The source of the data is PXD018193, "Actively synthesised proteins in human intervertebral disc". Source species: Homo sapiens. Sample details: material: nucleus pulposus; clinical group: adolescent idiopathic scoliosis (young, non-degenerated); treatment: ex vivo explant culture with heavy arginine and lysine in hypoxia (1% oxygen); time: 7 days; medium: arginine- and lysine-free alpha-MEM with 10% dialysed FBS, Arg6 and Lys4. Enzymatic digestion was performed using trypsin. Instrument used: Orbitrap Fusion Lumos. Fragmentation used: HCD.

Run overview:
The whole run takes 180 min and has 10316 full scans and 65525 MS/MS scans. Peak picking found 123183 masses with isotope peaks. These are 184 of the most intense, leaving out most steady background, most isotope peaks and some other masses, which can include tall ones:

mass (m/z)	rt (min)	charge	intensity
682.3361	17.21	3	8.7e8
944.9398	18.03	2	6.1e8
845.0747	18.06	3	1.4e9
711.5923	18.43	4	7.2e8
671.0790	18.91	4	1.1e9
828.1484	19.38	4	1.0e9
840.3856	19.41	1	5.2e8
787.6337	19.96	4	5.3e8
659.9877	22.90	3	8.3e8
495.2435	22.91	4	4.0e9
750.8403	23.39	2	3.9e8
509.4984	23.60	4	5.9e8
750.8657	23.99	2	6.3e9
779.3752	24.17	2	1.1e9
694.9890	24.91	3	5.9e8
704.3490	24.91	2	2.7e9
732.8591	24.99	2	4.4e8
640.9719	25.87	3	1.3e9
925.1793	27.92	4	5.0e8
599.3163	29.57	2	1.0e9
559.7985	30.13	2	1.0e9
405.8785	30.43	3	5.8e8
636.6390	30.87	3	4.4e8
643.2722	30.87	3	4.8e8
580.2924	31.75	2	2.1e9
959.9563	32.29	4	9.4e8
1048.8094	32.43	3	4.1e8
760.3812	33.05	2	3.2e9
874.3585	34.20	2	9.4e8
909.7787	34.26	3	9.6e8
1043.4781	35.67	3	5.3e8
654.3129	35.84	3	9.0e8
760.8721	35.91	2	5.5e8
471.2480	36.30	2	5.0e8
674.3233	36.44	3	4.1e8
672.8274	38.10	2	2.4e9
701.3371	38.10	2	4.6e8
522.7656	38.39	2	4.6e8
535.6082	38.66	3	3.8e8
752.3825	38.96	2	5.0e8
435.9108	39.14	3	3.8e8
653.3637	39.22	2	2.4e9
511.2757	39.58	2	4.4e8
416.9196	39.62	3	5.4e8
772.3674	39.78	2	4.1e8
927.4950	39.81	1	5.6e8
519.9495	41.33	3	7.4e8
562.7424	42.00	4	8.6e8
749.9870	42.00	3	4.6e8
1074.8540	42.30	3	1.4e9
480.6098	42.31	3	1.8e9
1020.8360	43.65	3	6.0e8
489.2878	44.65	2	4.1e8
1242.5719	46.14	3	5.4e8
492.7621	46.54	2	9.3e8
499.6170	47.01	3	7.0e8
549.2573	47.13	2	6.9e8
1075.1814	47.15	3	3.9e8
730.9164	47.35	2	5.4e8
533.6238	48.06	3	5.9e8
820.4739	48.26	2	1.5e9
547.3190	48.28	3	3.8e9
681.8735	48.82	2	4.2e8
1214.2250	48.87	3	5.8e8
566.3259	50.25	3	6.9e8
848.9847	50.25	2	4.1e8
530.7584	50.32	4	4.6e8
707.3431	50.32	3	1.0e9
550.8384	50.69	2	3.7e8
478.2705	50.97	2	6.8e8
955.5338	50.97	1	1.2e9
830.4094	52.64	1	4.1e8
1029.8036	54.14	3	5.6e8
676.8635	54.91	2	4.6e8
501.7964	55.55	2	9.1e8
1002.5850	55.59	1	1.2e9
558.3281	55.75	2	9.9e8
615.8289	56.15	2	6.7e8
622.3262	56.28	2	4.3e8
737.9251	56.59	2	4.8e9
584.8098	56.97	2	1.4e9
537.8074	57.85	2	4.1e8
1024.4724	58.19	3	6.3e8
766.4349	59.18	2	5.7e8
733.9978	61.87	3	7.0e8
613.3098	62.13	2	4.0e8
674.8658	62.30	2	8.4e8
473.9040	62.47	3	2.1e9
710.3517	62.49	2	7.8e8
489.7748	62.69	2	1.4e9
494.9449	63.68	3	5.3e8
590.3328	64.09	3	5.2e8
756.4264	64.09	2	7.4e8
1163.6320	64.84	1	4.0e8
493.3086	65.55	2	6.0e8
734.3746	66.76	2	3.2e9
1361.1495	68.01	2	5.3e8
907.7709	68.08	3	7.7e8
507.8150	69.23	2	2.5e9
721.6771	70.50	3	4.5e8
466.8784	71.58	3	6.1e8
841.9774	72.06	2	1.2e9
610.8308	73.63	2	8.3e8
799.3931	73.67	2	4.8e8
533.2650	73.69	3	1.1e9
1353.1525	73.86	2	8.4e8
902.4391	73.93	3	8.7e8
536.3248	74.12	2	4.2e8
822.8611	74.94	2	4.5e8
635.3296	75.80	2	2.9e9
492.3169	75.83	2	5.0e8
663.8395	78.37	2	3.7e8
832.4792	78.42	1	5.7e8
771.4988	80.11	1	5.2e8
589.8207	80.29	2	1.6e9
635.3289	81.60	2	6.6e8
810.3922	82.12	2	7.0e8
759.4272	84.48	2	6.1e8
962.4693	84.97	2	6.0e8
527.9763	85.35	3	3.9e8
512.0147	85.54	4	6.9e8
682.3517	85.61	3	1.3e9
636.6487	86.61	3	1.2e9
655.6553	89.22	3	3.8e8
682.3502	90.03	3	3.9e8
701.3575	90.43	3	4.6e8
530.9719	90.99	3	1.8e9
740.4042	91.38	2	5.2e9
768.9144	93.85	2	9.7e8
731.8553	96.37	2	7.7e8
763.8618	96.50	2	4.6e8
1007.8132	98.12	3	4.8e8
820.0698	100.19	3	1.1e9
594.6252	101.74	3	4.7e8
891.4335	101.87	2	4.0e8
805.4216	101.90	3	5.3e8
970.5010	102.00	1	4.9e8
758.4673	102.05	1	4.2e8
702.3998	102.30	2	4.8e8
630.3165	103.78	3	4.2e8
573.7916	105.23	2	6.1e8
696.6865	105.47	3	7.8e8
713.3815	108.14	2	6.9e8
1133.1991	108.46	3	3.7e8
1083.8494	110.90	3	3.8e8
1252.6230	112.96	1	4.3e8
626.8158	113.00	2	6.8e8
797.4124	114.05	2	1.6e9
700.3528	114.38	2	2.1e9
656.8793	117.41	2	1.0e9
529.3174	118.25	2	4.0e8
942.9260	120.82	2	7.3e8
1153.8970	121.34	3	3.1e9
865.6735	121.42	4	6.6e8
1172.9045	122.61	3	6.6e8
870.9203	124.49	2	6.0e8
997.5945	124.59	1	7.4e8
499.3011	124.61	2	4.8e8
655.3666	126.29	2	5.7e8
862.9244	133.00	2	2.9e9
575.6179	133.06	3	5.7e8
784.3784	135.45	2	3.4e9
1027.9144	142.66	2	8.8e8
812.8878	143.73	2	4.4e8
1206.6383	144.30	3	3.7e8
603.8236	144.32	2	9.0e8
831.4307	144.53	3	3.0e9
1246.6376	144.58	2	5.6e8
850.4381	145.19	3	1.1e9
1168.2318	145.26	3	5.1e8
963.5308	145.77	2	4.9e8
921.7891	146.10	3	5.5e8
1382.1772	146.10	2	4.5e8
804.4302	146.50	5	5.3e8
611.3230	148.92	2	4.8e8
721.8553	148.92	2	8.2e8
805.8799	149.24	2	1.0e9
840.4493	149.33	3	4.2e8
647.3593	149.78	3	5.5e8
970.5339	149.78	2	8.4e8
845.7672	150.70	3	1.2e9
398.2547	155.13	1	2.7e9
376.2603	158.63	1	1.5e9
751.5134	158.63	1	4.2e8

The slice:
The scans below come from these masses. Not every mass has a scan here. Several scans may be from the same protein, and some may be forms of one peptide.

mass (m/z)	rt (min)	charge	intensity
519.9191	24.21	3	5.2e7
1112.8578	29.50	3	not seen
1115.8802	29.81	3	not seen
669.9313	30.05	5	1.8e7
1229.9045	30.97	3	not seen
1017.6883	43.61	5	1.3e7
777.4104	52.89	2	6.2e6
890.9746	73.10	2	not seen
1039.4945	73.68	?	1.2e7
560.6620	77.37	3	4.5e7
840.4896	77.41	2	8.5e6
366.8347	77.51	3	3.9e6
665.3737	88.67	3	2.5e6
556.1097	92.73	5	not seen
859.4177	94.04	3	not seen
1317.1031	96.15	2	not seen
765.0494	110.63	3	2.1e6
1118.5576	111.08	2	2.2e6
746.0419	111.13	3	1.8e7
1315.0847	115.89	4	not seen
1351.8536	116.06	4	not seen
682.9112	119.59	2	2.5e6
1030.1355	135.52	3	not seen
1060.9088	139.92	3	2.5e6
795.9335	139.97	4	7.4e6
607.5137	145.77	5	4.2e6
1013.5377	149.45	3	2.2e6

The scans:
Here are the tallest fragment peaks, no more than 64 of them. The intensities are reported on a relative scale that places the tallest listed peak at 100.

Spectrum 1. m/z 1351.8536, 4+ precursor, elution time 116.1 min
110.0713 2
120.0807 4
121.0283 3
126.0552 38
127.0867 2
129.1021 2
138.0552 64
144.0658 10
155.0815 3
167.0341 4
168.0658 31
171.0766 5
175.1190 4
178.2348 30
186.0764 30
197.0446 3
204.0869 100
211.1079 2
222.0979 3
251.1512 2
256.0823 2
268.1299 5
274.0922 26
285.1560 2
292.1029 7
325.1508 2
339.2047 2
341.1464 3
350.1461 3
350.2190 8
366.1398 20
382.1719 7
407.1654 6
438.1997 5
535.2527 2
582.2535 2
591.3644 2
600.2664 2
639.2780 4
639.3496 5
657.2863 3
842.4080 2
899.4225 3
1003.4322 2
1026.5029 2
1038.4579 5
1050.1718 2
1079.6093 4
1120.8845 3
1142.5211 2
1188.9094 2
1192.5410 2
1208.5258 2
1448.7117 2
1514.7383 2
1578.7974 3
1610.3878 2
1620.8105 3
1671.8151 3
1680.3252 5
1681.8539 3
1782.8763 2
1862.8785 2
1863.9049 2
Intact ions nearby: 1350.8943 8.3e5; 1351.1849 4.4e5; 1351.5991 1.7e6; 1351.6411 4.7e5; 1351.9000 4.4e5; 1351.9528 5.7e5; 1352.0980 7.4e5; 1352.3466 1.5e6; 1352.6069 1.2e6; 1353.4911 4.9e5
Peak labels: 110.0713 is immonium H; 120.0807 is immonium F; 138.0552 is HexNAc fragment oxonium; 144.0658 is HexNAc fragment oxonium; 168.0658 is HexNAc-2H2O oxonium; 175.1190 is y1; 186.0764 is HexNAc-H2O oxonium; 204.0869 is HexNAc oxonium; 251.1512 is IH internal; 274.0922 is NeuAc-H2O oxonium; 292.1029 is NeuAc oxonium; 350.2190 is b3; 366.1398 is HexHexNAc oxonium; 591.3644 is b5; 639.3496 is y5; 1079.6093 is b9; 1578.7974 is Y0²⁺; 1680.3252 is Y1²⁺; 1681.8539 is b15; 1782.8763 is b16; 1862.8785 is Y3²⁺
Ranking: {"VIHLQFNNIASITDDTFC[+57.0215]KANDTSYIR plus an N-glycan near 2247 Da; its composition is open, taking the precursor as the M+1 isotope peak": "90%"}

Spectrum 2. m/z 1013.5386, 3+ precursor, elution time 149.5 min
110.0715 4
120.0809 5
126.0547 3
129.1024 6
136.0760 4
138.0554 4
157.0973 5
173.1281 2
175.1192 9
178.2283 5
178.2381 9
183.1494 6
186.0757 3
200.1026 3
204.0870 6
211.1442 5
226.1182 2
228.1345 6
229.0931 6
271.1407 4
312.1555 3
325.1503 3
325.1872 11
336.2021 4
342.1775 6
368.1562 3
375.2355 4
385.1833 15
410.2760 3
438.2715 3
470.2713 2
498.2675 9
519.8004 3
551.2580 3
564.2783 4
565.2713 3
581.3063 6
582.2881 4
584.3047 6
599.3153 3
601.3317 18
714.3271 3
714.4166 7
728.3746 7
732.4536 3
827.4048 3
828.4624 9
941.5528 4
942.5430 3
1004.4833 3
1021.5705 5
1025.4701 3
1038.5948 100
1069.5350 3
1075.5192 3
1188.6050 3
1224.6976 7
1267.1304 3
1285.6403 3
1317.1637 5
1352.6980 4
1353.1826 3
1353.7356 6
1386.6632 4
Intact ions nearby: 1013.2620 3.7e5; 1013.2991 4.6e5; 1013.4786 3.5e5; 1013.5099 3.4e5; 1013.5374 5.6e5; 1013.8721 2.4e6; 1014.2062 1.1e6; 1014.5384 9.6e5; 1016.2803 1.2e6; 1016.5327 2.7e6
Peak labels: 110.0715 is immonium H; 120.0809 is immonium F; 129.1024 is a1; 136.0760 is immonium Y; 157.0973 is b1; 175.1192 is y1; 183.1494 is PL-CO internal; 211.1442 is PL internal; 228.1345 is NL internal; 229.0931 is NN internal; 271.1407 is b2; 325.1872 is PLN internal; 342.1775 is NNL internal; 368.1562 is b3-NH3; 375.2355 is y3; 385.1833 is b3; 438.2715 is PLNL internal; 470.2713 is a4; 498.2675 is b4; 519.8004 is y9²⁺; 581.3063 is b5-H2O; 582.2881 is b5-NH3; 584.3047 is y5-NH3; 599.3153 is b5; 601.3317 is y5; 714.4166 is y6; 728.3746 is b6-H2O; 828.4624 is y7; 1021.5705 is y9-NH3; 1038.5948 is y9; 1224.6976 is y11; 1353.7356 is y12
Ranking: {"[+43.0058]-LNNLTFLYLDHNALESVPLNLPESLR": "90%"}

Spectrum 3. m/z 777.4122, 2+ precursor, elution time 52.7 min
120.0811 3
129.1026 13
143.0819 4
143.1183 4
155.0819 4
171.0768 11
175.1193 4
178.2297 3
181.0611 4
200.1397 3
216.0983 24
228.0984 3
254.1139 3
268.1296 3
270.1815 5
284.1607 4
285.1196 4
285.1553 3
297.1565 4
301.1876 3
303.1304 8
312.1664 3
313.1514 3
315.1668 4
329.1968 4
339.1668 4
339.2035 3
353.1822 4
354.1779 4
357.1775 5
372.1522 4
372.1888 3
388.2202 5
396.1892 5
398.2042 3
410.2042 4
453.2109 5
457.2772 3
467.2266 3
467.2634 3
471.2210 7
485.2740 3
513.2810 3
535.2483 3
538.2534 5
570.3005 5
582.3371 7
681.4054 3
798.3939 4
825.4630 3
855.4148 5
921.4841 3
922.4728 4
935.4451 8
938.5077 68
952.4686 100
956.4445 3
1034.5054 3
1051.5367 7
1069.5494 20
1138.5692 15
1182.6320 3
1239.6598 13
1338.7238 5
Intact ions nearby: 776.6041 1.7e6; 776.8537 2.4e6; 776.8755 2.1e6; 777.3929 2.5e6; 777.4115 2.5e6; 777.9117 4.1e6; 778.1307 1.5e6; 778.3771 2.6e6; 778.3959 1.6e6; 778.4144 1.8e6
Peak labels: 175.1193 is y1; 216.0983 is b2; 270.1815 is VGL internal; 285.1553 is QVG internal; 297.1565 is b3-H2O; 312.1664 is y3-NH3; 315.1668 is b3; 329.1968 is y3; 354.1779 is b4-H2O; 357.1775 is P[+15.9949]GSV internal; 372.1888 is b4; 457.2772 is a5; 467.2634 is b5-H2O; 485.2740 is b5; 582.3371 is y6; 681.4054 is y7; 825.4630 is y9; 921.4841 is y10-NH3; 938.5077 is y10; 1051.5367 is y11-H2O; 1069.5494 is y11; 1182.6320 is y12; 1239.6598 is y13; 1338.7238 is y14
Ranking: {"SQVGLMP[+15.9949]GSVGPVGPR": "99%"}

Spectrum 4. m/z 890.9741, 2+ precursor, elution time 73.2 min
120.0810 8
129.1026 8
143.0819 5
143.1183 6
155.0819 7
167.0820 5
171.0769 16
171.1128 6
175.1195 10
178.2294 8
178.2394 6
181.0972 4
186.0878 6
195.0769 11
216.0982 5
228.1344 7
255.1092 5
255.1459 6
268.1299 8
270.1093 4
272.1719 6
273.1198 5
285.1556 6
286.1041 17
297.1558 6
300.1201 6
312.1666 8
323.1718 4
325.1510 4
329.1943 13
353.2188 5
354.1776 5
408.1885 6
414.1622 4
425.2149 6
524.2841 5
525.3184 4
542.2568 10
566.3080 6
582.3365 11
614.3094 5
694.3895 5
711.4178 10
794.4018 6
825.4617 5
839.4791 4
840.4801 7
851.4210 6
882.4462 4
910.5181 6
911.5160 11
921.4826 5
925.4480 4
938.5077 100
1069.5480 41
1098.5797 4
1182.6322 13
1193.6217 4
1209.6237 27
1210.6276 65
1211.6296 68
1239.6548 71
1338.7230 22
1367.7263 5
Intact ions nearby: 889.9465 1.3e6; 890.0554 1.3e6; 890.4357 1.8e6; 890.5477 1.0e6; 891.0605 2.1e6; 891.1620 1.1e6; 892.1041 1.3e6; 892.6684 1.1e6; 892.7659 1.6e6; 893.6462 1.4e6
Compared with scan 3, the neutral mass is about 227.12 Da heavier. Recurring here: scan 3's y3, y6, y9, y10, y11, y12, y13 and y14.
Peak labels: 143.0819 is P[+15.9949]G-CO internal; 143.1183 is a2; 155.0819 is GP internal; 171.0769 is P[+15.9949]G internal; 171.1128 is b2; 175.1195 is y1; 216.0982 is SQ internal; 228.1344 is b3; 255.1092 is GSQ-H2O internal; 255.1459 is y2-NH3; 272.1719 is y2; 273.1198 is GSQ internal; 285.1556 is QVG internal; 297.1558 is b4-H2O; 312.1666 is y3-NH3; 329.1943 is y3; 353.2188 is VGPV internal; 425.2149 is b5-H2O; 524.2841 is b6-H2O; 525.3184 is y5; 582.3365 is y6; 694.3895 is b8-H2O; 825.4617 is y9; 921.4826 is y10-NH3; 938.5077 is y10; 1069.5480 is y11; 1182.6322 is y12; 1239.6548 is y13; 1338.7230 is y14
Ranking: {"GLGSQVGLMP[+15.9949]GSVGPVGPR": "99%"}

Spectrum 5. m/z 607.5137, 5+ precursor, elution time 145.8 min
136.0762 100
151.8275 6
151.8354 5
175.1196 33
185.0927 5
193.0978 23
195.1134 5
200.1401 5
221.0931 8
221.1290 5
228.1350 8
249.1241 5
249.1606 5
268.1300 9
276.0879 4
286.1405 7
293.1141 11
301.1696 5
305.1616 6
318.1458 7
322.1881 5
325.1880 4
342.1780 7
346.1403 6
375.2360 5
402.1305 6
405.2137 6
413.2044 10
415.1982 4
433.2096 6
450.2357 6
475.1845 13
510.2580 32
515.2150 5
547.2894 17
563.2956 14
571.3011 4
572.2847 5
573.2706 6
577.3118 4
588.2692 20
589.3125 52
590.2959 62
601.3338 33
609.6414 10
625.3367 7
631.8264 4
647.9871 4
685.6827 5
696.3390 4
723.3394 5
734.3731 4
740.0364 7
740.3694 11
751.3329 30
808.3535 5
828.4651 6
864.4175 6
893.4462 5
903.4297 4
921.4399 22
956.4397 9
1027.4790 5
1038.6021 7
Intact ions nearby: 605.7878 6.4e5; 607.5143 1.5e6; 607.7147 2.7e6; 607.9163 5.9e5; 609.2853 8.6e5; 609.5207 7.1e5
Peak labels: 136.0762 is immonium Y; 175.1196 is y1; 200.1401 is a2; 228.1350 is b2; 301.1696 is y5²⁺; 325.1880 is PLN internal; 342.1780 is b3; 375.2360 is y3; 601.3338 is y5; 609.6414 is y16³⁺; 647.9871 is y17³⁺; 685.6827 is y18³⁺; 696.3390 is y12²⁺; 740.0364 is y19³⁺; 740.3694 is y19³⁺+i; 828.4651 is y7; 1038.6021 is y9
Ranking: {"LNNLTFLYLDHNALESVPLNLPESLR with a calcium ion in place of two protons (+37.947 Da) (unlocalised)": "40%"}

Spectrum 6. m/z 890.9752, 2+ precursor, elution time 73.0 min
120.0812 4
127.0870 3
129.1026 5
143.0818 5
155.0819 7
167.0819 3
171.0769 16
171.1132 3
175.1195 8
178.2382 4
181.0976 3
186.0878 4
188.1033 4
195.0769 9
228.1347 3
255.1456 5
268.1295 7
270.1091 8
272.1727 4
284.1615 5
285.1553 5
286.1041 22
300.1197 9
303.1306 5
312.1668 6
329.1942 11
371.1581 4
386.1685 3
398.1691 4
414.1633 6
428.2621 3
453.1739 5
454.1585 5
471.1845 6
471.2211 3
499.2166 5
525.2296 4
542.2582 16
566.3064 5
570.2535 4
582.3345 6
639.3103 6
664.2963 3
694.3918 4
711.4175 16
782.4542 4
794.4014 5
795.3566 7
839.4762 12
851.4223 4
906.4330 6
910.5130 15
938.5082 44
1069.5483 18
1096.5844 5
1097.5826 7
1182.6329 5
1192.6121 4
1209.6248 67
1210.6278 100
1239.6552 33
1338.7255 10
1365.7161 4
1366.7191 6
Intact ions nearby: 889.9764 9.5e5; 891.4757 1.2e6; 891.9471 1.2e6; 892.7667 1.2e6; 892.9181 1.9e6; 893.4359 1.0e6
Same precursor as scan 4 and at about the same time. Shared peaks include scan 4's y2, y3, y6, y10, y11, y12, y13 and y14.
Peak labels: 171.1132 is b2; 175.1195 is y1; 228.1347 is b3; 255.1456 is y2-NH3; 272.1727 is y2; 285.1553 is QVG internal; 312.1668 is y3-NH3; 329.1942 is y3; 428.2621 is y4; 582.3345 is y6; 694.3918 is b8-H2O; 938.5082 is y10; 1069.5483 is y11; 1182.6329 is y12; 1239.6552 is y13; 1338.7255 is y14
Ranking: {"GLGSQVGLMP[+15.9949]GSVGPVGPR": "99%"}

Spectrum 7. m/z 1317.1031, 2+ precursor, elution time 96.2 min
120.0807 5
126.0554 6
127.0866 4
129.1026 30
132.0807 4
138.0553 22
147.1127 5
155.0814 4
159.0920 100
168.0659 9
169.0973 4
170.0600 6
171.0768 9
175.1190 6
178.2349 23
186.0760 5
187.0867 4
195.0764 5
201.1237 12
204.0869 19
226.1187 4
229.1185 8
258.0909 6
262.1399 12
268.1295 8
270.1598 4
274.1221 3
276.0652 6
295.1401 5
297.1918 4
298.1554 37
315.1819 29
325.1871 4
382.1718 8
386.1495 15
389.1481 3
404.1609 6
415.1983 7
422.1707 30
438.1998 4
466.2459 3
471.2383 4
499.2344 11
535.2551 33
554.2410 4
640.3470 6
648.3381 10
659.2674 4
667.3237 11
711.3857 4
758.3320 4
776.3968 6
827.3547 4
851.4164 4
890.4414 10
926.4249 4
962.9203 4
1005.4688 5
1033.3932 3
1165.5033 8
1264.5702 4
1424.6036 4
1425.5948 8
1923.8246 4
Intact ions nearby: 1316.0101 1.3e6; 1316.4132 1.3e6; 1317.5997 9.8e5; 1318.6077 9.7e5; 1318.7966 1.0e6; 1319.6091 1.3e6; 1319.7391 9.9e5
Peak labels: 129.1026 is y1-H2O; 147.1127 is y1; 159.0920 is immonium W; 169.0973 is PA internal; 201.1237 is a2; 229.1185 is b2; 258.0909 is PC[+57.0215] internal; 262.1399 is y2; 274.1221 is IC[+57.0215] internal; 276.0652 is C[+57.0215]D internal; 297.1918 is KPA internal; 315.1819 is WK internal; 386.1495 is PC[+57.0215]Q internal; 389.1481 is LC[+57.0215]D internal; 404.1609 is y3-H2O; 415.1983 is b3; 422.1707 is y3; 499.2344 is PC[+57.0215]QI internal; 535.2551 is y4; 554.2410 is PAPC[+57.0215]Q internal; 640.3470 is b5; 648.3381 is y5; 659.2674 is PC[+57.0215]QIC[+57.0215] internal; 667.3237 is PAPC[+57.0215]QI internal; 711.3857 is b6; 758.3320 is PC[+57.0215]QIC[+57.0215]V internal; 776.3968 is y7; 890.4414 is y8; 1005.4688 is y9; 1165.5033 is y10; 1264.5702 is y11; 1424.6036 is y12
Ranking: {"DIWKPAPC[+57.0215]QIC[+57.0215]VC[+57.0215]DNGAILC[+57.0215]DK": "99%"}

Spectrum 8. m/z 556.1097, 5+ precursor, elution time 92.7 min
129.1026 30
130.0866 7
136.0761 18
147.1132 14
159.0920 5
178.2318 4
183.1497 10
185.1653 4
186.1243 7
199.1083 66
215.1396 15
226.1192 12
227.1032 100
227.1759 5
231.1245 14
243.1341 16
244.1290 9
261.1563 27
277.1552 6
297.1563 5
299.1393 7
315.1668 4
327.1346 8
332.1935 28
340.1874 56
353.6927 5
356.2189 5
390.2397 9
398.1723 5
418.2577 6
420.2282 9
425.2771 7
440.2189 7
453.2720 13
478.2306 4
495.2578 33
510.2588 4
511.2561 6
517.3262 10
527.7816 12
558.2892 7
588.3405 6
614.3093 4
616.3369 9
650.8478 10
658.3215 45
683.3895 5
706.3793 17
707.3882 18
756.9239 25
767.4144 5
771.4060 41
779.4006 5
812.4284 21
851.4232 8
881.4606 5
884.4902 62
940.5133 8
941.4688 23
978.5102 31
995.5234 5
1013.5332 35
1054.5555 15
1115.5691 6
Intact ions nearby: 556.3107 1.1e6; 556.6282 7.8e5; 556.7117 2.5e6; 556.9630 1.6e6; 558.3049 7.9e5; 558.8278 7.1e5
Peak labels: 129.1026 is y1-H2O; 130.0866 is y1-NH3; 147.1132 is y1; 215.1396 is a2; 243.1341 is b2; 420.2282 is y3; 527.7816 is b9²⁺; 558.2892 is y9²⁺; 650.8478 is y11²⁺; 707.3882 is y12²⁺; 756.9239 is y13²⁺; 767.4144 is y6; 881.4606 is y7; 940.5133 is b8; 978.5102 is y8; 1054.5555 is b9; 1115.5691 is y9
Ranking: {"IEEIRLEGNPIVLGKHPNSFIC[+57.0215]LK": "99%"}

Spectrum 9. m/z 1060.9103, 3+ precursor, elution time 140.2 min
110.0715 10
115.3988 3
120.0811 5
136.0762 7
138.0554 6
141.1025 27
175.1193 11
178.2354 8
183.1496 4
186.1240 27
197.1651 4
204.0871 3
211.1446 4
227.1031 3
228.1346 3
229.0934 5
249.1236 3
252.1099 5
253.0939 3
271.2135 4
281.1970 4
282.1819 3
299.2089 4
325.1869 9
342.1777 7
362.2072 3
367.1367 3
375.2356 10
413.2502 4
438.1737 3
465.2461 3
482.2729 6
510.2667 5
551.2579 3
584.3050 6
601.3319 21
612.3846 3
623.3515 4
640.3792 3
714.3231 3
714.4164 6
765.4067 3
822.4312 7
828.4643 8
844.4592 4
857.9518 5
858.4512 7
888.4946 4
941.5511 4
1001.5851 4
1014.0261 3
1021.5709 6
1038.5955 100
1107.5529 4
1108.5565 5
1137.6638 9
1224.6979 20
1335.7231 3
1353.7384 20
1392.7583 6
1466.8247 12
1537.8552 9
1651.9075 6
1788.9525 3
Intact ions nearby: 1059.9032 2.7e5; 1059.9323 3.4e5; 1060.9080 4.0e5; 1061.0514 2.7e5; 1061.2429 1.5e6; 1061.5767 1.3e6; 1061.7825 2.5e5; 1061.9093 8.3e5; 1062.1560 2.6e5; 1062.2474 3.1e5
Relative to scan 2, the neutral mass is about 142.12 Da heavier. Shared peaks include that scan's y1, y3, y5, y6, y7, y9, y11 and y12. Shifted by that mass: scan 2's b1 to 299.2089 (b2 here), b2 to 413.2502 (b3 here), b4 to 640.3792 (b5 here).
Peak labels: 110.0715 is immonium H; 120.0811 is immonium F; 136.0762 is immonium Y; 141.1025 is b2-H2O²⁺; 175.1193 is y1; 183.1496 is PL-CO internal; 186.1240 is b1; 211.1446 is PL internal; 227.1031 is PE internal; 228.1346 is LN internal; 229.0934 is NN internal; 249.1236 is TF internal; 252.1099 is HN internal; 253.0939 is DH internal; 271.2135 is a2; 281.1970 is b2-H2O; 282.1819 is b2-NH3; 299.2089 is b2; 325.1869 is PLN internal; 342.1777 is LNN internal; 362.2072 is LTF internal; 367.1367 is DHN internal; 375.2356 is y3; 413.2502 is b3; 438.1737 is DHNA internal; 510.2667 is b4-NH3; 584.3050 is y5-NH3; 601.3319 is y5; 612.3846 is a5; 623.3515 is b5-NH3; 640.3792 is b5; 714.4164 is y6; 765.4067 is b12²⁺; 822.4312 is b13²⁺; 828.4643 is y7; 857.9518 is b14²⁺; 858.4512 is b14²⁺+i; 888.4946 is b7; 941.5511 is y8; 1001.5851 is b8; 1014.0261 is b17-NH3²⁺; 1021.5709 is y9-NH3; 1038.5955 is y9; 1137.6638 is y10; 1224.6979 is y11; 1335.7231 is y12-H2O; 1353.7384 is y12; 1392.7583 is b11; 1466.8247 is y13; 1537.8552 is y14; 1651.9075 is y15; 1788.9525 is y16
Ranking: {"[+57.0215]-KLNNLTFLYLDHNALESVPLNLPESLR": "90%"}

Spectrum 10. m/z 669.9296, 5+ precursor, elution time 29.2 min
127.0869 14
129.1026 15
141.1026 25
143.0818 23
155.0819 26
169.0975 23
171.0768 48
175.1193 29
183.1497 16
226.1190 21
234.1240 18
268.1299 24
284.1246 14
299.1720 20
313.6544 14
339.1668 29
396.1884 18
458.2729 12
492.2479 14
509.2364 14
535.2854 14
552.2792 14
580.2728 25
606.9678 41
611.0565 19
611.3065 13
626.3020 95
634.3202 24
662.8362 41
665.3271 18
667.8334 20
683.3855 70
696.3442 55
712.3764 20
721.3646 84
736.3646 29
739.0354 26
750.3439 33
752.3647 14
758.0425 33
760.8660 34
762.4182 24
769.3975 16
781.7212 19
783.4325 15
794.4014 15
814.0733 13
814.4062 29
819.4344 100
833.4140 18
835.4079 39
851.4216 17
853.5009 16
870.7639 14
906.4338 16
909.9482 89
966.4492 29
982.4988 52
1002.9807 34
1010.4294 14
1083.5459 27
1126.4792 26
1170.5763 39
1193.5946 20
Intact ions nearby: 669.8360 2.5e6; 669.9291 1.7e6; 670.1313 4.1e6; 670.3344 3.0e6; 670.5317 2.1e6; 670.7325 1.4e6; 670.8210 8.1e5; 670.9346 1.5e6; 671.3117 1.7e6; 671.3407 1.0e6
Peak labels: 129.1026 is a2; 175.1193 is y1; 226.1190 is GPA internal; 268.1299 is P[+15.9949]GP internal; 284.1246 is GP[+15.9949]P[+15.9949] internal; 299.1720 is P[+15.9949]GK internal; 313.6544 is y6²⁺; 339.1668 is P[+15.9949]GPA internal; 396.1884 is P[+15.9949]GPAG internal; 509.2364 is P[+15.9949]P[+15.9949]GPAG internal; 606.9678 is y18³⁺; 611.3065 is y12²⁺; 626.3020 is y6; 665.3271 is b8; 667.8334 is y13²⁺; 696.3442 is y14²⁺; 736.3646 is b9; 739.0354 is y22³⁺; 758.0425 is y23³⁺; 760.8660 is y15²⁺; 781.7212 is y24³⁺; 814.0733 is y25³⁺; 814.4062 is y25³⁺+i; 870.7639 is y27³⁺; 906.4338 is b11; 909.9482 is y18²⁺; 1002.9807 is y20²⁺
Ranking: {"VGP[+15.9949]P[+15.9949]GPAGAP[+15.9949]GPAGPLGEP[+15.9949]GKEGP[+15.9949]PGLRGDP[+15.9949]GSHGR": "35%"}

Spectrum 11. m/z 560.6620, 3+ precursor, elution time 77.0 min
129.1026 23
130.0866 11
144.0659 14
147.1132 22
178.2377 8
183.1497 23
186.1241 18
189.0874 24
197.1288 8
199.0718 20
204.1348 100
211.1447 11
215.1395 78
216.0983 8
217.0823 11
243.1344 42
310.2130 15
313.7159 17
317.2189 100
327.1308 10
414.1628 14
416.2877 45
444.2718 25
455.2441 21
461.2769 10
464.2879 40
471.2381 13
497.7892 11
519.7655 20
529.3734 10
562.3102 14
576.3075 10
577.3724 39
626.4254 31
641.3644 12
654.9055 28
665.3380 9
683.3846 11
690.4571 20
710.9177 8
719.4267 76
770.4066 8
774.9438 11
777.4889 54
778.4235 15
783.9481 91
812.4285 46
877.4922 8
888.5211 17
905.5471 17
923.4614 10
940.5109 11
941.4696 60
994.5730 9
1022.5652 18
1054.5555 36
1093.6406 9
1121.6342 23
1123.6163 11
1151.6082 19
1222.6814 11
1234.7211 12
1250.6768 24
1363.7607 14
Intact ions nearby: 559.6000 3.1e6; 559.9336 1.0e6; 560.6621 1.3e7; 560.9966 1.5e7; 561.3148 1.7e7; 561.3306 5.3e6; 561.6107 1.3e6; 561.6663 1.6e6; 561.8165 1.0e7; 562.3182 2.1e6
Relative to scan 8, the neutral mass is about 1096.55 Da lighter. The peaks in common include that scan's b2, b8, b9 and y1.
Peak labels: 129.1026 is y1-H2O; 130.0866 is y1-NH3; 147.1132 is y1; 183.1497 is PI-CO internal; 186.1241 is y2-H2O; 204.1348 is y2; 211.1447 is PI internal; 215.1395 is a2; 243.1344 is b2; 310.2130 is PIV internal; 313.7159 is y6²⁺; 317.2189 is y3; 416.2877 is y4; 529.3734 is y5; 576.3075 is b10²⁺; 626.4254 is y6; 641.3644 is b5; 654.9055 is y12²⁺; 710.9177 is y13-NH3²⁺; 719.4267 is y13²⁺; 774.9438 is y14-H2O²⁺; 783.9481 is y14²⁺; 940.5109 is b8; 1054.5555 is b9; 1123.6163 is a10; 1151.6082 is b10; 1363.7607 is b12
Ranking: {"IEEIRLEGNPIVLGK": "99%"}

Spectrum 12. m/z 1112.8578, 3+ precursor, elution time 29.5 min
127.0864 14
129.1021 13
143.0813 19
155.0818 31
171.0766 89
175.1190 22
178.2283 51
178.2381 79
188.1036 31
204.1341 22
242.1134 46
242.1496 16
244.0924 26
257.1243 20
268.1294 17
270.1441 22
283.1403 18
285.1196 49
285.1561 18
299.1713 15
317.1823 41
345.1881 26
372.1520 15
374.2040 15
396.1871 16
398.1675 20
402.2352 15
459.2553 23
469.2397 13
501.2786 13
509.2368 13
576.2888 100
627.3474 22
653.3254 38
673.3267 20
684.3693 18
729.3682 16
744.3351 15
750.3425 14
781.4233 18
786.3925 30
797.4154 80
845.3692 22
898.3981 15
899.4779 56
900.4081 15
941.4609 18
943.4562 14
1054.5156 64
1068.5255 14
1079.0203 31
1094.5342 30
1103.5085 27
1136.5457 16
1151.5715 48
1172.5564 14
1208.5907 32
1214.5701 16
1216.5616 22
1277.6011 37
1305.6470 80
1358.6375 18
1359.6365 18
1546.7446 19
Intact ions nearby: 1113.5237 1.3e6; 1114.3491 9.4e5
Peak labels: 175.1190 is y1; 270.1441 is b6-NH3²⁺; 576.2888 is b13²⁺; 627.3474 is b7; 1054.5156 is b12; 1151.5715 is b13
Ranking: {"KTPASAASAGPDPEASLSNASATESPPPGERDDR": "55%"}

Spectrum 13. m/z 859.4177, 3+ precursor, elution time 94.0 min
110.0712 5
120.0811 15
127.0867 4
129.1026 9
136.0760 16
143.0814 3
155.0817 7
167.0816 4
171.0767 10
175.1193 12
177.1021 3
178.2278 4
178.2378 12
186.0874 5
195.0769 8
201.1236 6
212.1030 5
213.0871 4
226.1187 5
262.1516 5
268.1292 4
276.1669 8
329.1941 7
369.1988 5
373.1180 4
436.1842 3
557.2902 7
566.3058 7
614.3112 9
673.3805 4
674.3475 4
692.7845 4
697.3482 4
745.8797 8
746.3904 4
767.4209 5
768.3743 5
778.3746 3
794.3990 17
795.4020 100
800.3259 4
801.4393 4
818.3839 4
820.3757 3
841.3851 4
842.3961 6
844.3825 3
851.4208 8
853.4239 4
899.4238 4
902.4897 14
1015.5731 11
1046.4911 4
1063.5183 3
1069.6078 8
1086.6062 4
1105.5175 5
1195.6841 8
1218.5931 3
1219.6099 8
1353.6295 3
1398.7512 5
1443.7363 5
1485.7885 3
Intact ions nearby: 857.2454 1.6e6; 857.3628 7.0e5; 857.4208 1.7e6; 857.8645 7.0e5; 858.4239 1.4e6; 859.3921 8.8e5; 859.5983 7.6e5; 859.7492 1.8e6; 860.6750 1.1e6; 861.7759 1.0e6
Peak labels: 110.0712 is immonium H; 120.0811 is immonium F; 136.0760 is immonium Y; 673.3805 is y5; 801.4393 is y6; 902.4897 is y7; 1015.5731 is y8; 1086.6062 is y9; 1398.7512 is y12; 1485.7885 is y13
Ranking: {"GSQFAYGDHQSPNTAITQMTFLR[+6.0201]": "90%"}

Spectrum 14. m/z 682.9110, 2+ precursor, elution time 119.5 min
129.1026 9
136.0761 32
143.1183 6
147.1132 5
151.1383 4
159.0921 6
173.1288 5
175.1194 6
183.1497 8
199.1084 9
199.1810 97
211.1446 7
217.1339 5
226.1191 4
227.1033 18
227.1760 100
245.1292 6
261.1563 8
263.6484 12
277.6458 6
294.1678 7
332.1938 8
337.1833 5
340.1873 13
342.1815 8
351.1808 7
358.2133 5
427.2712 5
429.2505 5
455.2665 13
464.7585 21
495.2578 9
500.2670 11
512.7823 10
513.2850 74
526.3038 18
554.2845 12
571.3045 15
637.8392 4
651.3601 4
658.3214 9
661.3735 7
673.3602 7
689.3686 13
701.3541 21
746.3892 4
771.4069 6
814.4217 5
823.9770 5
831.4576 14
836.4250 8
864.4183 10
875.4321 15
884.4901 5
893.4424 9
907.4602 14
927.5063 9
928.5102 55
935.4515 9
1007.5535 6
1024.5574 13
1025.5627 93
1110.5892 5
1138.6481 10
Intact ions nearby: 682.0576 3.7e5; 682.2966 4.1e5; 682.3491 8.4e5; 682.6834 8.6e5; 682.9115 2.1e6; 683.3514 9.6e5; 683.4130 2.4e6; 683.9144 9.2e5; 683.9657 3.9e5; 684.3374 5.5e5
Peak labels: 136.0761 is immonium Y; 151.1383 is y1; 183.1497 is IP-CO internal; 199.1810 is a2; 211.1446 is IP internal; 217.1339 is PF-CO internal; 227.1760 is b2; 245.1292 is PF internal; 342.1815 is PPF internal; 358.2133 is PFL internal; 429.2505 is PFLA internal; 455.2665 is IPPF internal; 464.7585 is y8²⁺; 495.2578 is FLAY internal; 500.2670 is y4; 513.2850 is y9²⁺; 526.3038 is PPFLA internal; 571.3045 is y5; 689.3686 is PPFLAY internal; 831.4576 is y7; 928.5102 is y8; 1007.5535 is y9-H2O; 1025.5627 is y9; 1138.6481 is y10
Ranking: {"IIIPPFLAYGEK[+4.0251]": "99%"}

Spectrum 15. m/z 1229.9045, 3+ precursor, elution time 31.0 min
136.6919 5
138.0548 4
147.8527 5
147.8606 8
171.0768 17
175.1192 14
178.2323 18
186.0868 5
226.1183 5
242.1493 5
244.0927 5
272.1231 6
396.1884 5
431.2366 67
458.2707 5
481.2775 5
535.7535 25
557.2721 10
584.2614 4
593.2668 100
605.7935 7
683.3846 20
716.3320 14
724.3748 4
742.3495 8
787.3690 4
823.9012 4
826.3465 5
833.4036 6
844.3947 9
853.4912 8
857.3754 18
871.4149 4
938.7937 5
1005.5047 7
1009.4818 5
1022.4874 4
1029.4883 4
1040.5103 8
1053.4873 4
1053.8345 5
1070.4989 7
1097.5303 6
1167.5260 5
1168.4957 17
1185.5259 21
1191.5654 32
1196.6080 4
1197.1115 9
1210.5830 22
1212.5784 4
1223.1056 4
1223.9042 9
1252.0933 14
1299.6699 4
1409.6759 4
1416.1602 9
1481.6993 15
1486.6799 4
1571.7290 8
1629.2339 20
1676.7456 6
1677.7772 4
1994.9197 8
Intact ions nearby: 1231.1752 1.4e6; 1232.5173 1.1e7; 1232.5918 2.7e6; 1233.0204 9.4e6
Peak labels: 171.0768 is P[+15.9949]G internal; 175.1192 is y1; 186.0868 is QG internal; 226.1183 is GPA internal; 242.1493 is AGL internal; 244.0927 is b3; 272.1231 is P[+15.9949]GT internal; 396.1884 is P[+15.9949]GPAG internal; 431.2366 is y4; 535.7535 is b11²⁺; 584.2614 is b12-H2O²⁺; 593.2668 is b12²⁺; 605.7935 is y13²⁺; 716.3320 is y7; 742.3495 is b8; 787.3690 is y8; 844.3947 is y9; 857.3754 is b9; 1040.5103 is y11; 1070.4989 is b11; 1097.5303 is y12; 1168.4957 is b12-NH3; 1185.5259 is b12; 1191.5654 is y39³⁺; 1210.5830 is y13; 1223.9042 is p-H2O³⁺; 1252.0933 is y28²⁺; 1416.1602 is y31²⁺; 1481.6993 is y16; 1486.6799 is b33²⁺; 1571.7290 is b35²⁺; 1629.2339 is b36²⁺; 1994.9197 is y22
Ranking: {"DGAVGERGDRGDP[+15.9949]GPAGLP[+15.9949]GSQGAP[+15.9949]GTP[+15.9949]GPVGAP[+15.9949]GDAGQR": "30%"}

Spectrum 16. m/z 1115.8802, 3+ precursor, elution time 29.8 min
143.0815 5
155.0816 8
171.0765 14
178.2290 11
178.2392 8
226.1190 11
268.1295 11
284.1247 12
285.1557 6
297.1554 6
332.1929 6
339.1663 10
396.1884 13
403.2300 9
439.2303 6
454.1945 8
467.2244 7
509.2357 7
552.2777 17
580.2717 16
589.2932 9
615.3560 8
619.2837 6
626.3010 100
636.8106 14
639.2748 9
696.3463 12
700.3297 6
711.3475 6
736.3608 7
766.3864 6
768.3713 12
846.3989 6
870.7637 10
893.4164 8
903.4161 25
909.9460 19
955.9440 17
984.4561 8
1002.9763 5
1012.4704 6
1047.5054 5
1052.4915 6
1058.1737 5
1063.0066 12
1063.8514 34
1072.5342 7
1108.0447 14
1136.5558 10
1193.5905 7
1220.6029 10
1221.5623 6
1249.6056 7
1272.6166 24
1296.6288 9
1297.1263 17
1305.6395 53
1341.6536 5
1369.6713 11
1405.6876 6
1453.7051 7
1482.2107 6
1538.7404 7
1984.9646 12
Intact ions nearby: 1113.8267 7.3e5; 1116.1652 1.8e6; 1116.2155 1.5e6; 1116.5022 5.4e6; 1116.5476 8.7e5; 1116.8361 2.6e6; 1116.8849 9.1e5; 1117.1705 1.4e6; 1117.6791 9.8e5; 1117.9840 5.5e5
Peak labels: 226.1190 is GPA internal; 268.1295 is P[+15.9949]GP internal; 284.1247 is GP[+15.9949]P[+15.9949] internal; 297.1554 is PAGA internal; 339.1663 is P[+15.9949]GPA internal; 396.1884 is P[+15.9949]GPAG internal; 467.2244 is P[+15.9949]GPAGA internal; 509.2357 is P[+15.9949]P[+15.9949]GPAG internal; 626.3010 is y6; 696.3463 is y14²⁺; 736.3608 is b9; 909.9460 is y18²⁺; 1002.9763 is y20²⁺; 1063.8514 is y34³⁺; 1108.0447 is y22²⁺; 1136.5558 is y23²⁺; 1220.6029 is y25²⁺; 1296.6288 is y27-H2O²⁺; 1297.1263 is y27-NH3²⁺; 1305.6395 is y27²⁺; 1369.6713 is y29²⁺; 1453.7051 is y31²⁺; 1482.2107 is y32²⁺; 1538.7404 is y33²⁺
Ranking: {"VGP[+15.9949]P[+15.9949]GPAGAP[+15.9949]GPAGPLGEP[+15.9949]GKEGPP[+15.9949]GLRGDP[+15.9949]GSHGR": "35%"}

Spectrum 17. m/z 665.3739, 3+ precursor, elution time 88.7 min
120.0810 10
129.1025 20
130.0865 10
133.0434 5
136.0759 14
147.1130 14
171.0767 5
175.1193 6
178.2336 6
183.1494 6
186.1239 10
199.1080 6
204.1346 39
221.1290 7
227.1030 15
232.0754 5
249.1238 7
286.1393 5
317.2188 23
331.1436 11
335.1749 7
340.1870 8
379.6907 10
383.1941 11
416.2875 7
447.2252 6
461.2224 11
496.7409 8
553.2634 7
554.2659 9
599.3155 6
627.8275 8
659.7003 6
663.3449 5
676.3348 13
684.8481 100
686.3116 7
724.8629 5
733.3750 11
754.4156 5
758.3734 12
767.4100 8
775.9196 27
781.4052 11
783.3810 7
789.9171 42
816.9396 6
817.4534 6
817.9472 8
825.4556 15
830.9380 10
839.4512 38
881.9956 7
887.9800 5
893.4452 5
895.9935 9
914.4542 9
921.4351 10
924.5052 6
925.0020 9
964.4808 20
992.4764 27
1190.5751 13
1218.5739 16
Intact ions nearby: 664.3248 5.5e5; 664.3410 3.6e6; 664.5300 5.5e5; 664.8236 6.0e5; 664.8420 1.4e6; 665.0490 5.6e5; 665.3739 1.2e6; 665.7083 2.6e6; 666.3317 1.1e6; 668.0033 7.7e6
Peak labels: no ion series assigned
Ranking: no reliable match

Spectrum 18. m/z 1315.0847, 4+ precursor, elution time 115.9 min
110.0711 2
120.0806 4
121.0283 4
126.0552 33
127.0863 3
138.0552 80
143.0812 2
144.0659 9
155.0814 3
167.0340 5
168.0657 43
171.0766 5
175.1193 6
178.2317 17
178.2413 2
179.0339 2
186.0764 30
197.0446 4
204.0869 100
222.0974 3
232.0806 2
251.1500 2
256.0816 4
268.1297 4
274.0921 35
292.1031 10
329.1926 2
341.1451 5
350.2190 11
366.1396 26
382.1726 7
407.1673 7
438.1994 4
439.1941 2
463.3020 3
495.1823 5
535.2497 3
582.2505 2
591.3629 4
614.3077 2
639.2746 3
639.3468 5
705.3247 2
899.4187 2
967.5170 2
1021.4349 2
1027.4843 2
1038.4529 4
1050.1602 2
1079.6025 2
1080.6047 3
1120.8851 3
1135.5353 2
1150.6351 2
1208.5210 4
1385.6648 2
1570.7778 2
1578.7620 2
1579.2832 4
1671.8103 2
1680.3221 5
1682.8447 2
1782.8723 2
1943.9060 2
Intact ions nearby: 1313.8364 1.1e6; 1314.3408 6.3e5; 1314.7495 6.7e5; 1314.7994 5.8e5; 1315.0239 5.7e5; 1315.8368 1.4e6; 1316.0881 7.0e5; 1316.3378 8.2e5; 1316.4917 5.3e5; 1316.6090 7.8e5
Peak labels: 110.0711 is immonium H; 120.0806 is immonium F; 138.0552 is HexNAc fragment oxonium; 144.0659 is HexNAc fragment oxonium; 168.0657 is HexNAc-2H2O oxonium; 175.1193 is y1; 186.0764 is HexNAc-H2O oxonium; 204.0869 is HexNAc oxonium; 251.1500 is IH internal; 274.0921 is NeuAc-H2O oxonium; 292.1031 is NeuAc oxonium; 350.2190 is b3; 366.1396 is HexHexNAc oxonium; 463.3020 is b4; 591.3629 is b5; 639.3468 is y5; 1079.6025 is b9; 1080.6047 is b9+i; 1150.6351 is b10; 1578.7620 is Y0²⁺; 1680.3221 is Y1²⁺; 1943.9060 is Y4²⁺
Ranking: {"VIHLQFNNIASITDDTFC[+57.0215]KANDTSYIR with an N-glycan of about 2101 Da, composition not settled": "90%"}

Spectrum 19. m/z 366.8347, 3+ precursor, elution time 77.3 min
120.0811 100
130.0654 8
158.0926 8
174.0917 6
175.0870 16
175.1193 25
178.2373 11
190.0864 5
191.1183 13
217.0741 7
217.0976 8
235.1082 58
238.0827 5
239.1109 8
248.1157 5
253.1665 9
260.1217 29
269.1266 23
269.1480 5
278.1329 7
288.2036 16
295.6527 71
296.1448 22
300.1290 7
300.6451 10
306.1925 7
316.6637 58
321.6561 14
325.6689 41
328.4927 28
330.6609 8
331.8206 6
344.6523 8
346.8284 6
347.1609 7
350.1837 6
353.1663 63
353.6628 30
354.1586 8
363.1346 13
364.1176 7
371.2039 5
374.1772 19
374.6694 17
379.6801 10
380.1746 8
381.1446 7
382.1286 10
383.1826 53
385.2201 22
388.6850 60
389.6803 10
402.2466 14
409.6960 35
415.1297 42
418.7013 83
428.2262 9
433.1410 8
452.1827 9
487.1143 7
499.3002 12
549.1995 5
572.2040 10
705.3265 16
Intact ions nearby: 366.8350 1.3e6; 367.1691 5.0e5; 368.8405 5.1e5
Peak labels: 120.0811 is immonium F; 158.0926 is y1-NH3; 175.1193 is y1; 235.1082 is a2; 288.2036 is y2; 328.4927 is y8³⁺; 364.1176 is D[+37.9469]IP internal; 374.1772 is y6-H2O²⁺; 374.6694 is y6-NH3²⁺; 383.1826 is y6²⁺; 385.2201 is y3-NH3; 402.2466 is y3; 409.6960 is y7-H2O²⁺; 418.7013 is y7²⁺; 487.1143 is b4; 499.3002 is y4
Ranking: {"DFADIPNLR plus a calcium ion in place of two protons (+37.947 Da), site not determined": "90%"}

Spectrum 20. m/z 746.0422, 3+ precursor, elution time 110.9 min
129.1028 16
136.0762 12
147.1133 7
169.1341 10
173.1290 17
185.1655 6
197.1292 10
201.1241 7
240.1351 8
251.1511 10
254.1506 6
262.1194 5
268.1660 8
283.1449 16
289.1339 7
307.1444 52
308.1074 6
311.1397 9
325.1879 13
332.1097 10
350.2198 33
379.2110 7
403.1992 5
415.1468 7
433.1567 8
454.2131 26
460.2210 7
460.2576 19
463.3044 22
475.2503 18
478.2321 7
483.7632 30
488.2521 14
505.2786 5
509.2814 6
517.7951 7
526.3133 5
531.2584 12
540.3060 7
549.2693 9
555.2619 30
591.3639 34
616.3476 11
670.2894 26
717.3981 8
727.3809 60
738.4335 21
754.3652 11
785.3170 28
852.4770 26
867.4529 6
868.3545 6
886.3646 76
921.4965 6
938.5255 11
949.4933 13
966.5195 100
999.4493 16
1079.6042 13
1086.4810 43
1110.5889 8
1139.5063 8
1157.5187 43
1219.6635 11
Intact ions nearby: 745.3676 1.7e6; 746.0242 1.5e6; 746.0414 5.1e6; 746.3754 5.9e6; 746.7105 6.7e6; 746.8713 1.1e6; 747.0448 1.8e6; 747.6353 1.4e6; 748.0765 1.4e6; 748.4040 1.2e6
Peak labels: 129.1028 is y1-H2O; 147.1133 is y1; 173.1290 is SI-CO internal; 185.1655 is a2; 201.1241 is SI internal; 251.1511 is IH internal; 262.1194 is FN internal; 289.1339 is y2-H2O; 307.1444 is y2; 308.1074 is FC[+57.0215] internal; 332.1097 is TDD internal; 350.2198 is b3; 379.2110 is HLQ internal; 433.1567 is TDDT internal; 454.2131 is y3; 463.3044 is b4; 475.2503 is b8-NH3²⁺; 483.7632 is b8²⁺; 540.3060 is b9²⁺; 555.2619 is y4; 591.3639 is b5; 670.2894 is y5; 717.3981 is b13-H2O²⁺; 738.4335 is b6; 785.3170 is y6; 852.4770 is b7; 868.3545 is y7-H2O; 886.3646 is y7; 938.5255 is a8; 949.4933 is b8-NH3; 966.5195 is b8; 999.4493 is y8; 1079.6042 is b9; 1086.4810 is y9; 1139.5063 is y10-H2O; 1157.5187 is y10; 1219.6635 is b11-H2O
Ranking: {"VIHLQFNNIASITDDTFC[+57.0215]K": "99%"}

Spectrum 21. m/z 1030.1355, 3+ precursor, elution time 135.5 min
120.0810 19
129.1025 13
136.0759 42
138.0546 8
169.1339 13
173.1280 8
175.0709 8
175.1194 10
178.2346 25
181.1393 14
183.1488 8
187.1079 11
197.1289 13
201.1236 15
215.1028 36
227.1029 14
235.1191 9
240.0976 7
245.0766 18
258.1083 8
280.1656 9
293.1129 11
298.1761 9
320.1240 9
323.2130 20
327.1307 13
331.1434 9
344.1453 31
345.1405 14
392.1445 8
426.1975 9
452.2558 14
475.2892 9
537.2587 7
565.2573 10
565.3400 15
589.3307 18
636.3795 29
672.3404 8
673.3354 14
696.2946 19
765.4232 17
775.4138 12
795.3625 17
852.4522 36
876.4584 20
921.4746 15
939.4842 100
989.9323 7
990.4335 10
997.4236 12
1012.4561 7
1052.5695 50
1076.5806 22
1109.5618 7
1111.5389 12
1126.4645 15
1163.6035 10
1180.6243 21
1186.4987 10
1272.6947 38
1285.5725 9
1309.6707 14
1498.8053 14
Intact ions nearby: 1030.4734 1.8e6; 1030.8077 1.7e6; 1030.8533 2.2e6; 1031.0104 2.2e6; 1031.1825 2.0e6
Peak labels: 120.0810 is immonium F; 136.0759 is immonium Y; 173.1280 is LS-CO internal; 175.0709 is SS internal; 181.1393 is y1; 187.1079 is a2; 201.1236 is LS internal; 215.1028 is b2; 240.0976 is EQ-H2O internal; 245.0766 is DE internal; 258.1083 is EQ internal; 293.1129 is EY internal; 323.2130 is y3; 331.1434 is LC[+57.0215]G internal; 344.1453 is b3; 392.1445 is DEF internal; 452.2558 is y4; 565.2573 is PLC[+57.0215]GH internal; 565.3400 is y5; 636.3795 is y6; 696.2946 is PLC[+57.0215]GHM internal; 765.4232 is y7; 852.4522 is y8; 921.4746 is y9-H2O; 939.4842 is y9; 1052.5695 is y10; 1163.6035 is y11-NH3; 1180.6243 is y11; 1186.4987 is b10; 1285.5725 is b11; 1309.6707 is y12
Ranking: {"VDEFPLC[+57.0215]GHMVSDEYEQLSSEALEAAR[+6.0201]": "99%"}

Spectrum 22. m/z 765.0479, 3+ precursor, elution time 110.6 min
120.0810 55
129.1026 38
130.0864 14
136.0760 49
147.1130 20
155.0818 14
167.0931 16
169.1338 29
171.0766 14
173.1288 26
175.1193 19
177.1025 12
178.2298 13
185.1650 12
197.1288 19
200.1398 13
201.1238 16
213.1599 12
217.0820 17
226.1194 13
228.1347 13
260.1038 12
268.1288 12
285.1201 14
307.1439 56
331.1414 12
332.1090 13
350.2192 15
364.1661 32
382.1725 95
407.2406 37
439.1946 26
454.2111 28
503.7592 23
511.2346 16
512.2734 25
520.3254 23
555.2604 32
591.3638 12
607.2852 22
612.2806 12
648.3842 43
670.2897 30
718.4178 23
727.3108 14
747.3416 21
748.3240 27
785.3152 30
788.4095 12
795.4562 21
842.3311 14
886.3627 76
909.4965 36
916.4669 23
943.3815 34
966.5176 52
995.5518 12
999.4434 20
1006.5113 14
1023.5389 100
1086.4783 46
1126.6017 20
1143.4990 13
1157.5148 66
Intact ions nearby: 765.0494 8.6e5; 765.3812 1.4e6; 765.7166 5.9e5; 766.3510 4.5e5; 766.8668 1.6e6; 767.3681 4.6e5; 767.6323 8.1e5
Relative to scan 20, this peptide measures about 57.02 Da heavier. Recurring here: that scan's y3, y4, y5, y6, y7, y8, y9 and y10. Moved by the same mass: scan 20's b3 to 407.2406, b4 to 520.3254, b5 to 648.3842, b6 to 795.4562, b7 to 909.4965.
Peak labels: 120.0810 is immonium F; 129.1026 is y1-H2O; 130.0864 is y1-NH3; 147.1130 is y1; 173.1288 is SI-CO internal; 185.1650 is a2; 200.1398 is NI-CO internal; 201.1238 is SI internal; 213.1599 is b2; 217.0820 is TD internal; 228.1347 is NI internal; 307.1439 is y2; 332.1090 is TDD internal; 407.2406 is b3; 454.2111 is y3; 503.7592 is b8-NH3²⁺; 512.2734 is b8²⁺; 520.3254 is b4; 555.2604 is y4; 648.3842 is b5; 670.2897 is y5; 785.3152 is y6; 795.4562 is b6; 886.3627 is y7; 909.4965 is b7; 999.4434 is y8; 1006.5113 is b8-NH3; 1023.5389 is b8; 1086.4783 is y9; 1157.5148 is y10
Ranking: {"VIH[+57.0215]LQFNNIASITDDTFC[+57.0215]K": "50%", "[+57.0215]-VIHLQFNNIASITDDTFC[+57.0215]K": "20%"}
Too few site-determining ions to place the modification firmly.

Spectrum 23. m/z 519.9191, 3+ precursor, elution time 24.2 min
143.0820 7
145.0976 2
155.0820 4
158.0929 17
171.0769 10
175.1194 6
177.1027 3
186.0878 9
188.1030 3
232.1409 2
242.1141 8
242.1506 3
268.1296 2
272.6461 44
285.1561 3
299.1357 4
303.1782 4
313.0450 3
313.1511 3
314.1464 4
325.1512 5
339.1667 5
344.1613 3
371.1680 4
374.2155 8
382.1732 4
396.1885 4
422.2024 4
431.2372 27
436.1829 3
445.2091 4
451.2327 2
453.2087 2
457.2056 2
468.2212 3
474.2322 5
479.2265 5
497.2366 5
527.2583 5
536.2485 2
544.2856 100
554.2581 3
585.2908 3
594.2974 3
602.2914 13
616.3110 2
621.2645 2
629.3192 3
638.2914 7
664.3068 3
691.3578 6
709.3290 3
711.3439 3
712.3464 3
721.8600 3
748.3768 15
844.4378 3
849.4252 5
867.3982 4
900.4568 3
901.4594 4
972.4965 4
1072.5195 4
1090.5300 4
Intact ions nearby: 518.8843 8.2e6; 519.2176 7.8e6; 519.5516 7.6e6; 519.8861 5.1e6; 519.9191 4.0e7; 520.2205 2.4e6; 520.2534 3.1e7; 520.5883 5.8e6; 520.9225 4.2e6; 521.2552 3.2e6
Peak labels: 155.0820 is GP internal; 158.0929 is y1-NH3; 175.1194 is y1; 186.0878 is QG internal; 232.1409 is y2; 242.1141 is PGS internal; 272.6461 is y6²⁺; 303.1782 is y3; 313.1511 is PGSA internal; 527.2583 is y6-NH3; 544.2856 is y6; 621.2645 is b7-NH3; 638.2914 is b7; 691.3578 is y7; 709.3290 is b8; 748.3768 is y8; 849.4252 is y9; 867.3982 is b10
Ranking: {"[+43.0058]-GTQGPPGATGFPGSAGR": "80%"}

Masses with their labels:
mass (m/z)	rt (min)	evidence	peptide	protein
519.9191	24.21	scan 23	[+43.0058]-GTQGPPGATGFPGSAGR (uncertain)	COL5A2, if the peptide is right
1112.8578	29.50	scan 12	KTPASAASAGPDPEASLSNASATESPPPGERDDR (uncertain)	-
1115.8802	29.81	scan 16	VGP[+15.9949]P[+15.9949]GPAGAP[+15.9949]GPAGPLGEP[+15.9949]GKEGPP[+15.9949]GLRGDP[+15.9949]GSHGR (only a guess)	COL5A2, if the peptide is right
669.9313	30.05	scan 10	VGP[+15.9949]P[+15.9949]GPAGAP[+15.9949]GPAGPLGEP[+15.9949]GKEGP[+15.9949]PGLRGDP[+15.9949]GSHGR (only a guess)	COL5A2, if the peptide is right
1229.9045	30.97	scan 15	DGAVGERGDRGDP[+15.9949]GPAGLP[+15.9949]GSQGAP[+15.9949]GTP[+15.9949]GPVGAP[+15.9949]GDAGQR (only a guess)	COL5A2, if the peptide is right
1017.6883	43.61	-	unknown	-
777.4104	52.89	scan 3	SQVGLMP[+15.9949]GSVGPVGPR	COL5A2
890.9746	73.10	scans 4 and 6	GLGSQVGLMP[+15.9949]GSVGPVGPR	COL5A2
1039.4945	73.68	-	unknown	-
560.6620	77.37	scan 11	IEEIRLEGNPIVLGK	OGN
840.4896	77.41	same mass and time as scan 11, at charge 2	IEEIRLEGNPIVLGK	OGN
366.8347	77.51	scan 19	DFADIPNLR + a calcium ion in place of two protons (+37.947 Da) (site open)	OGN
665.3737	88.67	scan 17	unknown	-
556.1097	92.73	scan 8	IEEIRLEGNPIVLGKHPNSFIC[+57.0215]LK	OGN
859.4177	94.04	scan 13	GSQFAYGDHQSPNTAITQMTFLR[+6.0201]	COL5A2
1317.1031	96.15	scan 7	DIWKPAPC[+57.0215]QIC[+57.0215]VC[+57.0215]DNGAILC[+57.0215]DK	COL5A2
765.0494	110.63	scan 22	VIH[+57.0215]LQFNNIASITDDTFC[+57.0215]K (uncertain)	OGN, if the peptide is right
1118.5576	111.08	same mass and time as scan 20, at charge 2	VIHLQFNNIASITDDTFC[+57.0215]K	OGN
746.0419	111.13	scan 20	VIHLQFNNIASITDDTFC[+57.0215]K	OGN
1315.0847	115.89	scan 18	VIHLQFNNIASITDDTFC[+57.0215]KANDTSYIR, glycosylated (about 2101 Da of glycan, composition uncertain)	OGN
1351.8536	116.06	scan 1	VIHLQFNNIASITDDTFC[+57.0215]KANDTSYIR carrying about 2247 Da of N-glycan of unsettled composition, taking the precursor as the M+1 isotope peak	OGN
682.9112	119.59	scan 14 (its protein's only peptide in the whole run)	IIIPPFLAYGEK[+4.0251]	FKBP10 (rests on one peptide)
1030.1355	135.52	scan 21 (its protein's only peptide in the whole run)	VDEFPLC[+57.0215]GHMVSDEYEQLSSEALEAAR[+6.0201]	RPL10 (rests on one peptide)
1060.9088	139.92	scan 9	[+57.0215]-KLNNLTFLYLDHNALESVPLNLPESLR	OGN
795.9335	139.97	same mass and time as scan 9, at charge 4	[+57.0215]-KLNNLTFLYLDHNALESVPLNLPESLR	OGN
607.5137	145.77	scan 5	LNNLTFLYLDHNALESVPLNLPESLR, carrying a calcium ion in place of two protons (+37.947 Da) at an undetermined site (only a guess)	OGN, if the peptide is right
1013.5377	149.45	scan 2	[+43.0058]-LNNLTFLYLDHNALESVPLNLPESLR	OGN

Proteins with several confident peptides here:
- Scans 1, 2, 8, 9, 11, 18, 19 and 20: 7 peptides of Mimecan (OGN, P20774). These scans cover residues 138-146, 211-264 and 267-290 of its 298 residues. Scans 5 and 22 may belong here too.
- Scans 3, 4, 6, 7 and 13: 4 peptides of Collagen alpha-2(V) chain (COL5A2, P05997). These scans cover residues 52-73, 203-221 and 1369-1391 of its 1499 residues. Scans 10, 15, 16 and 23 may belong here too.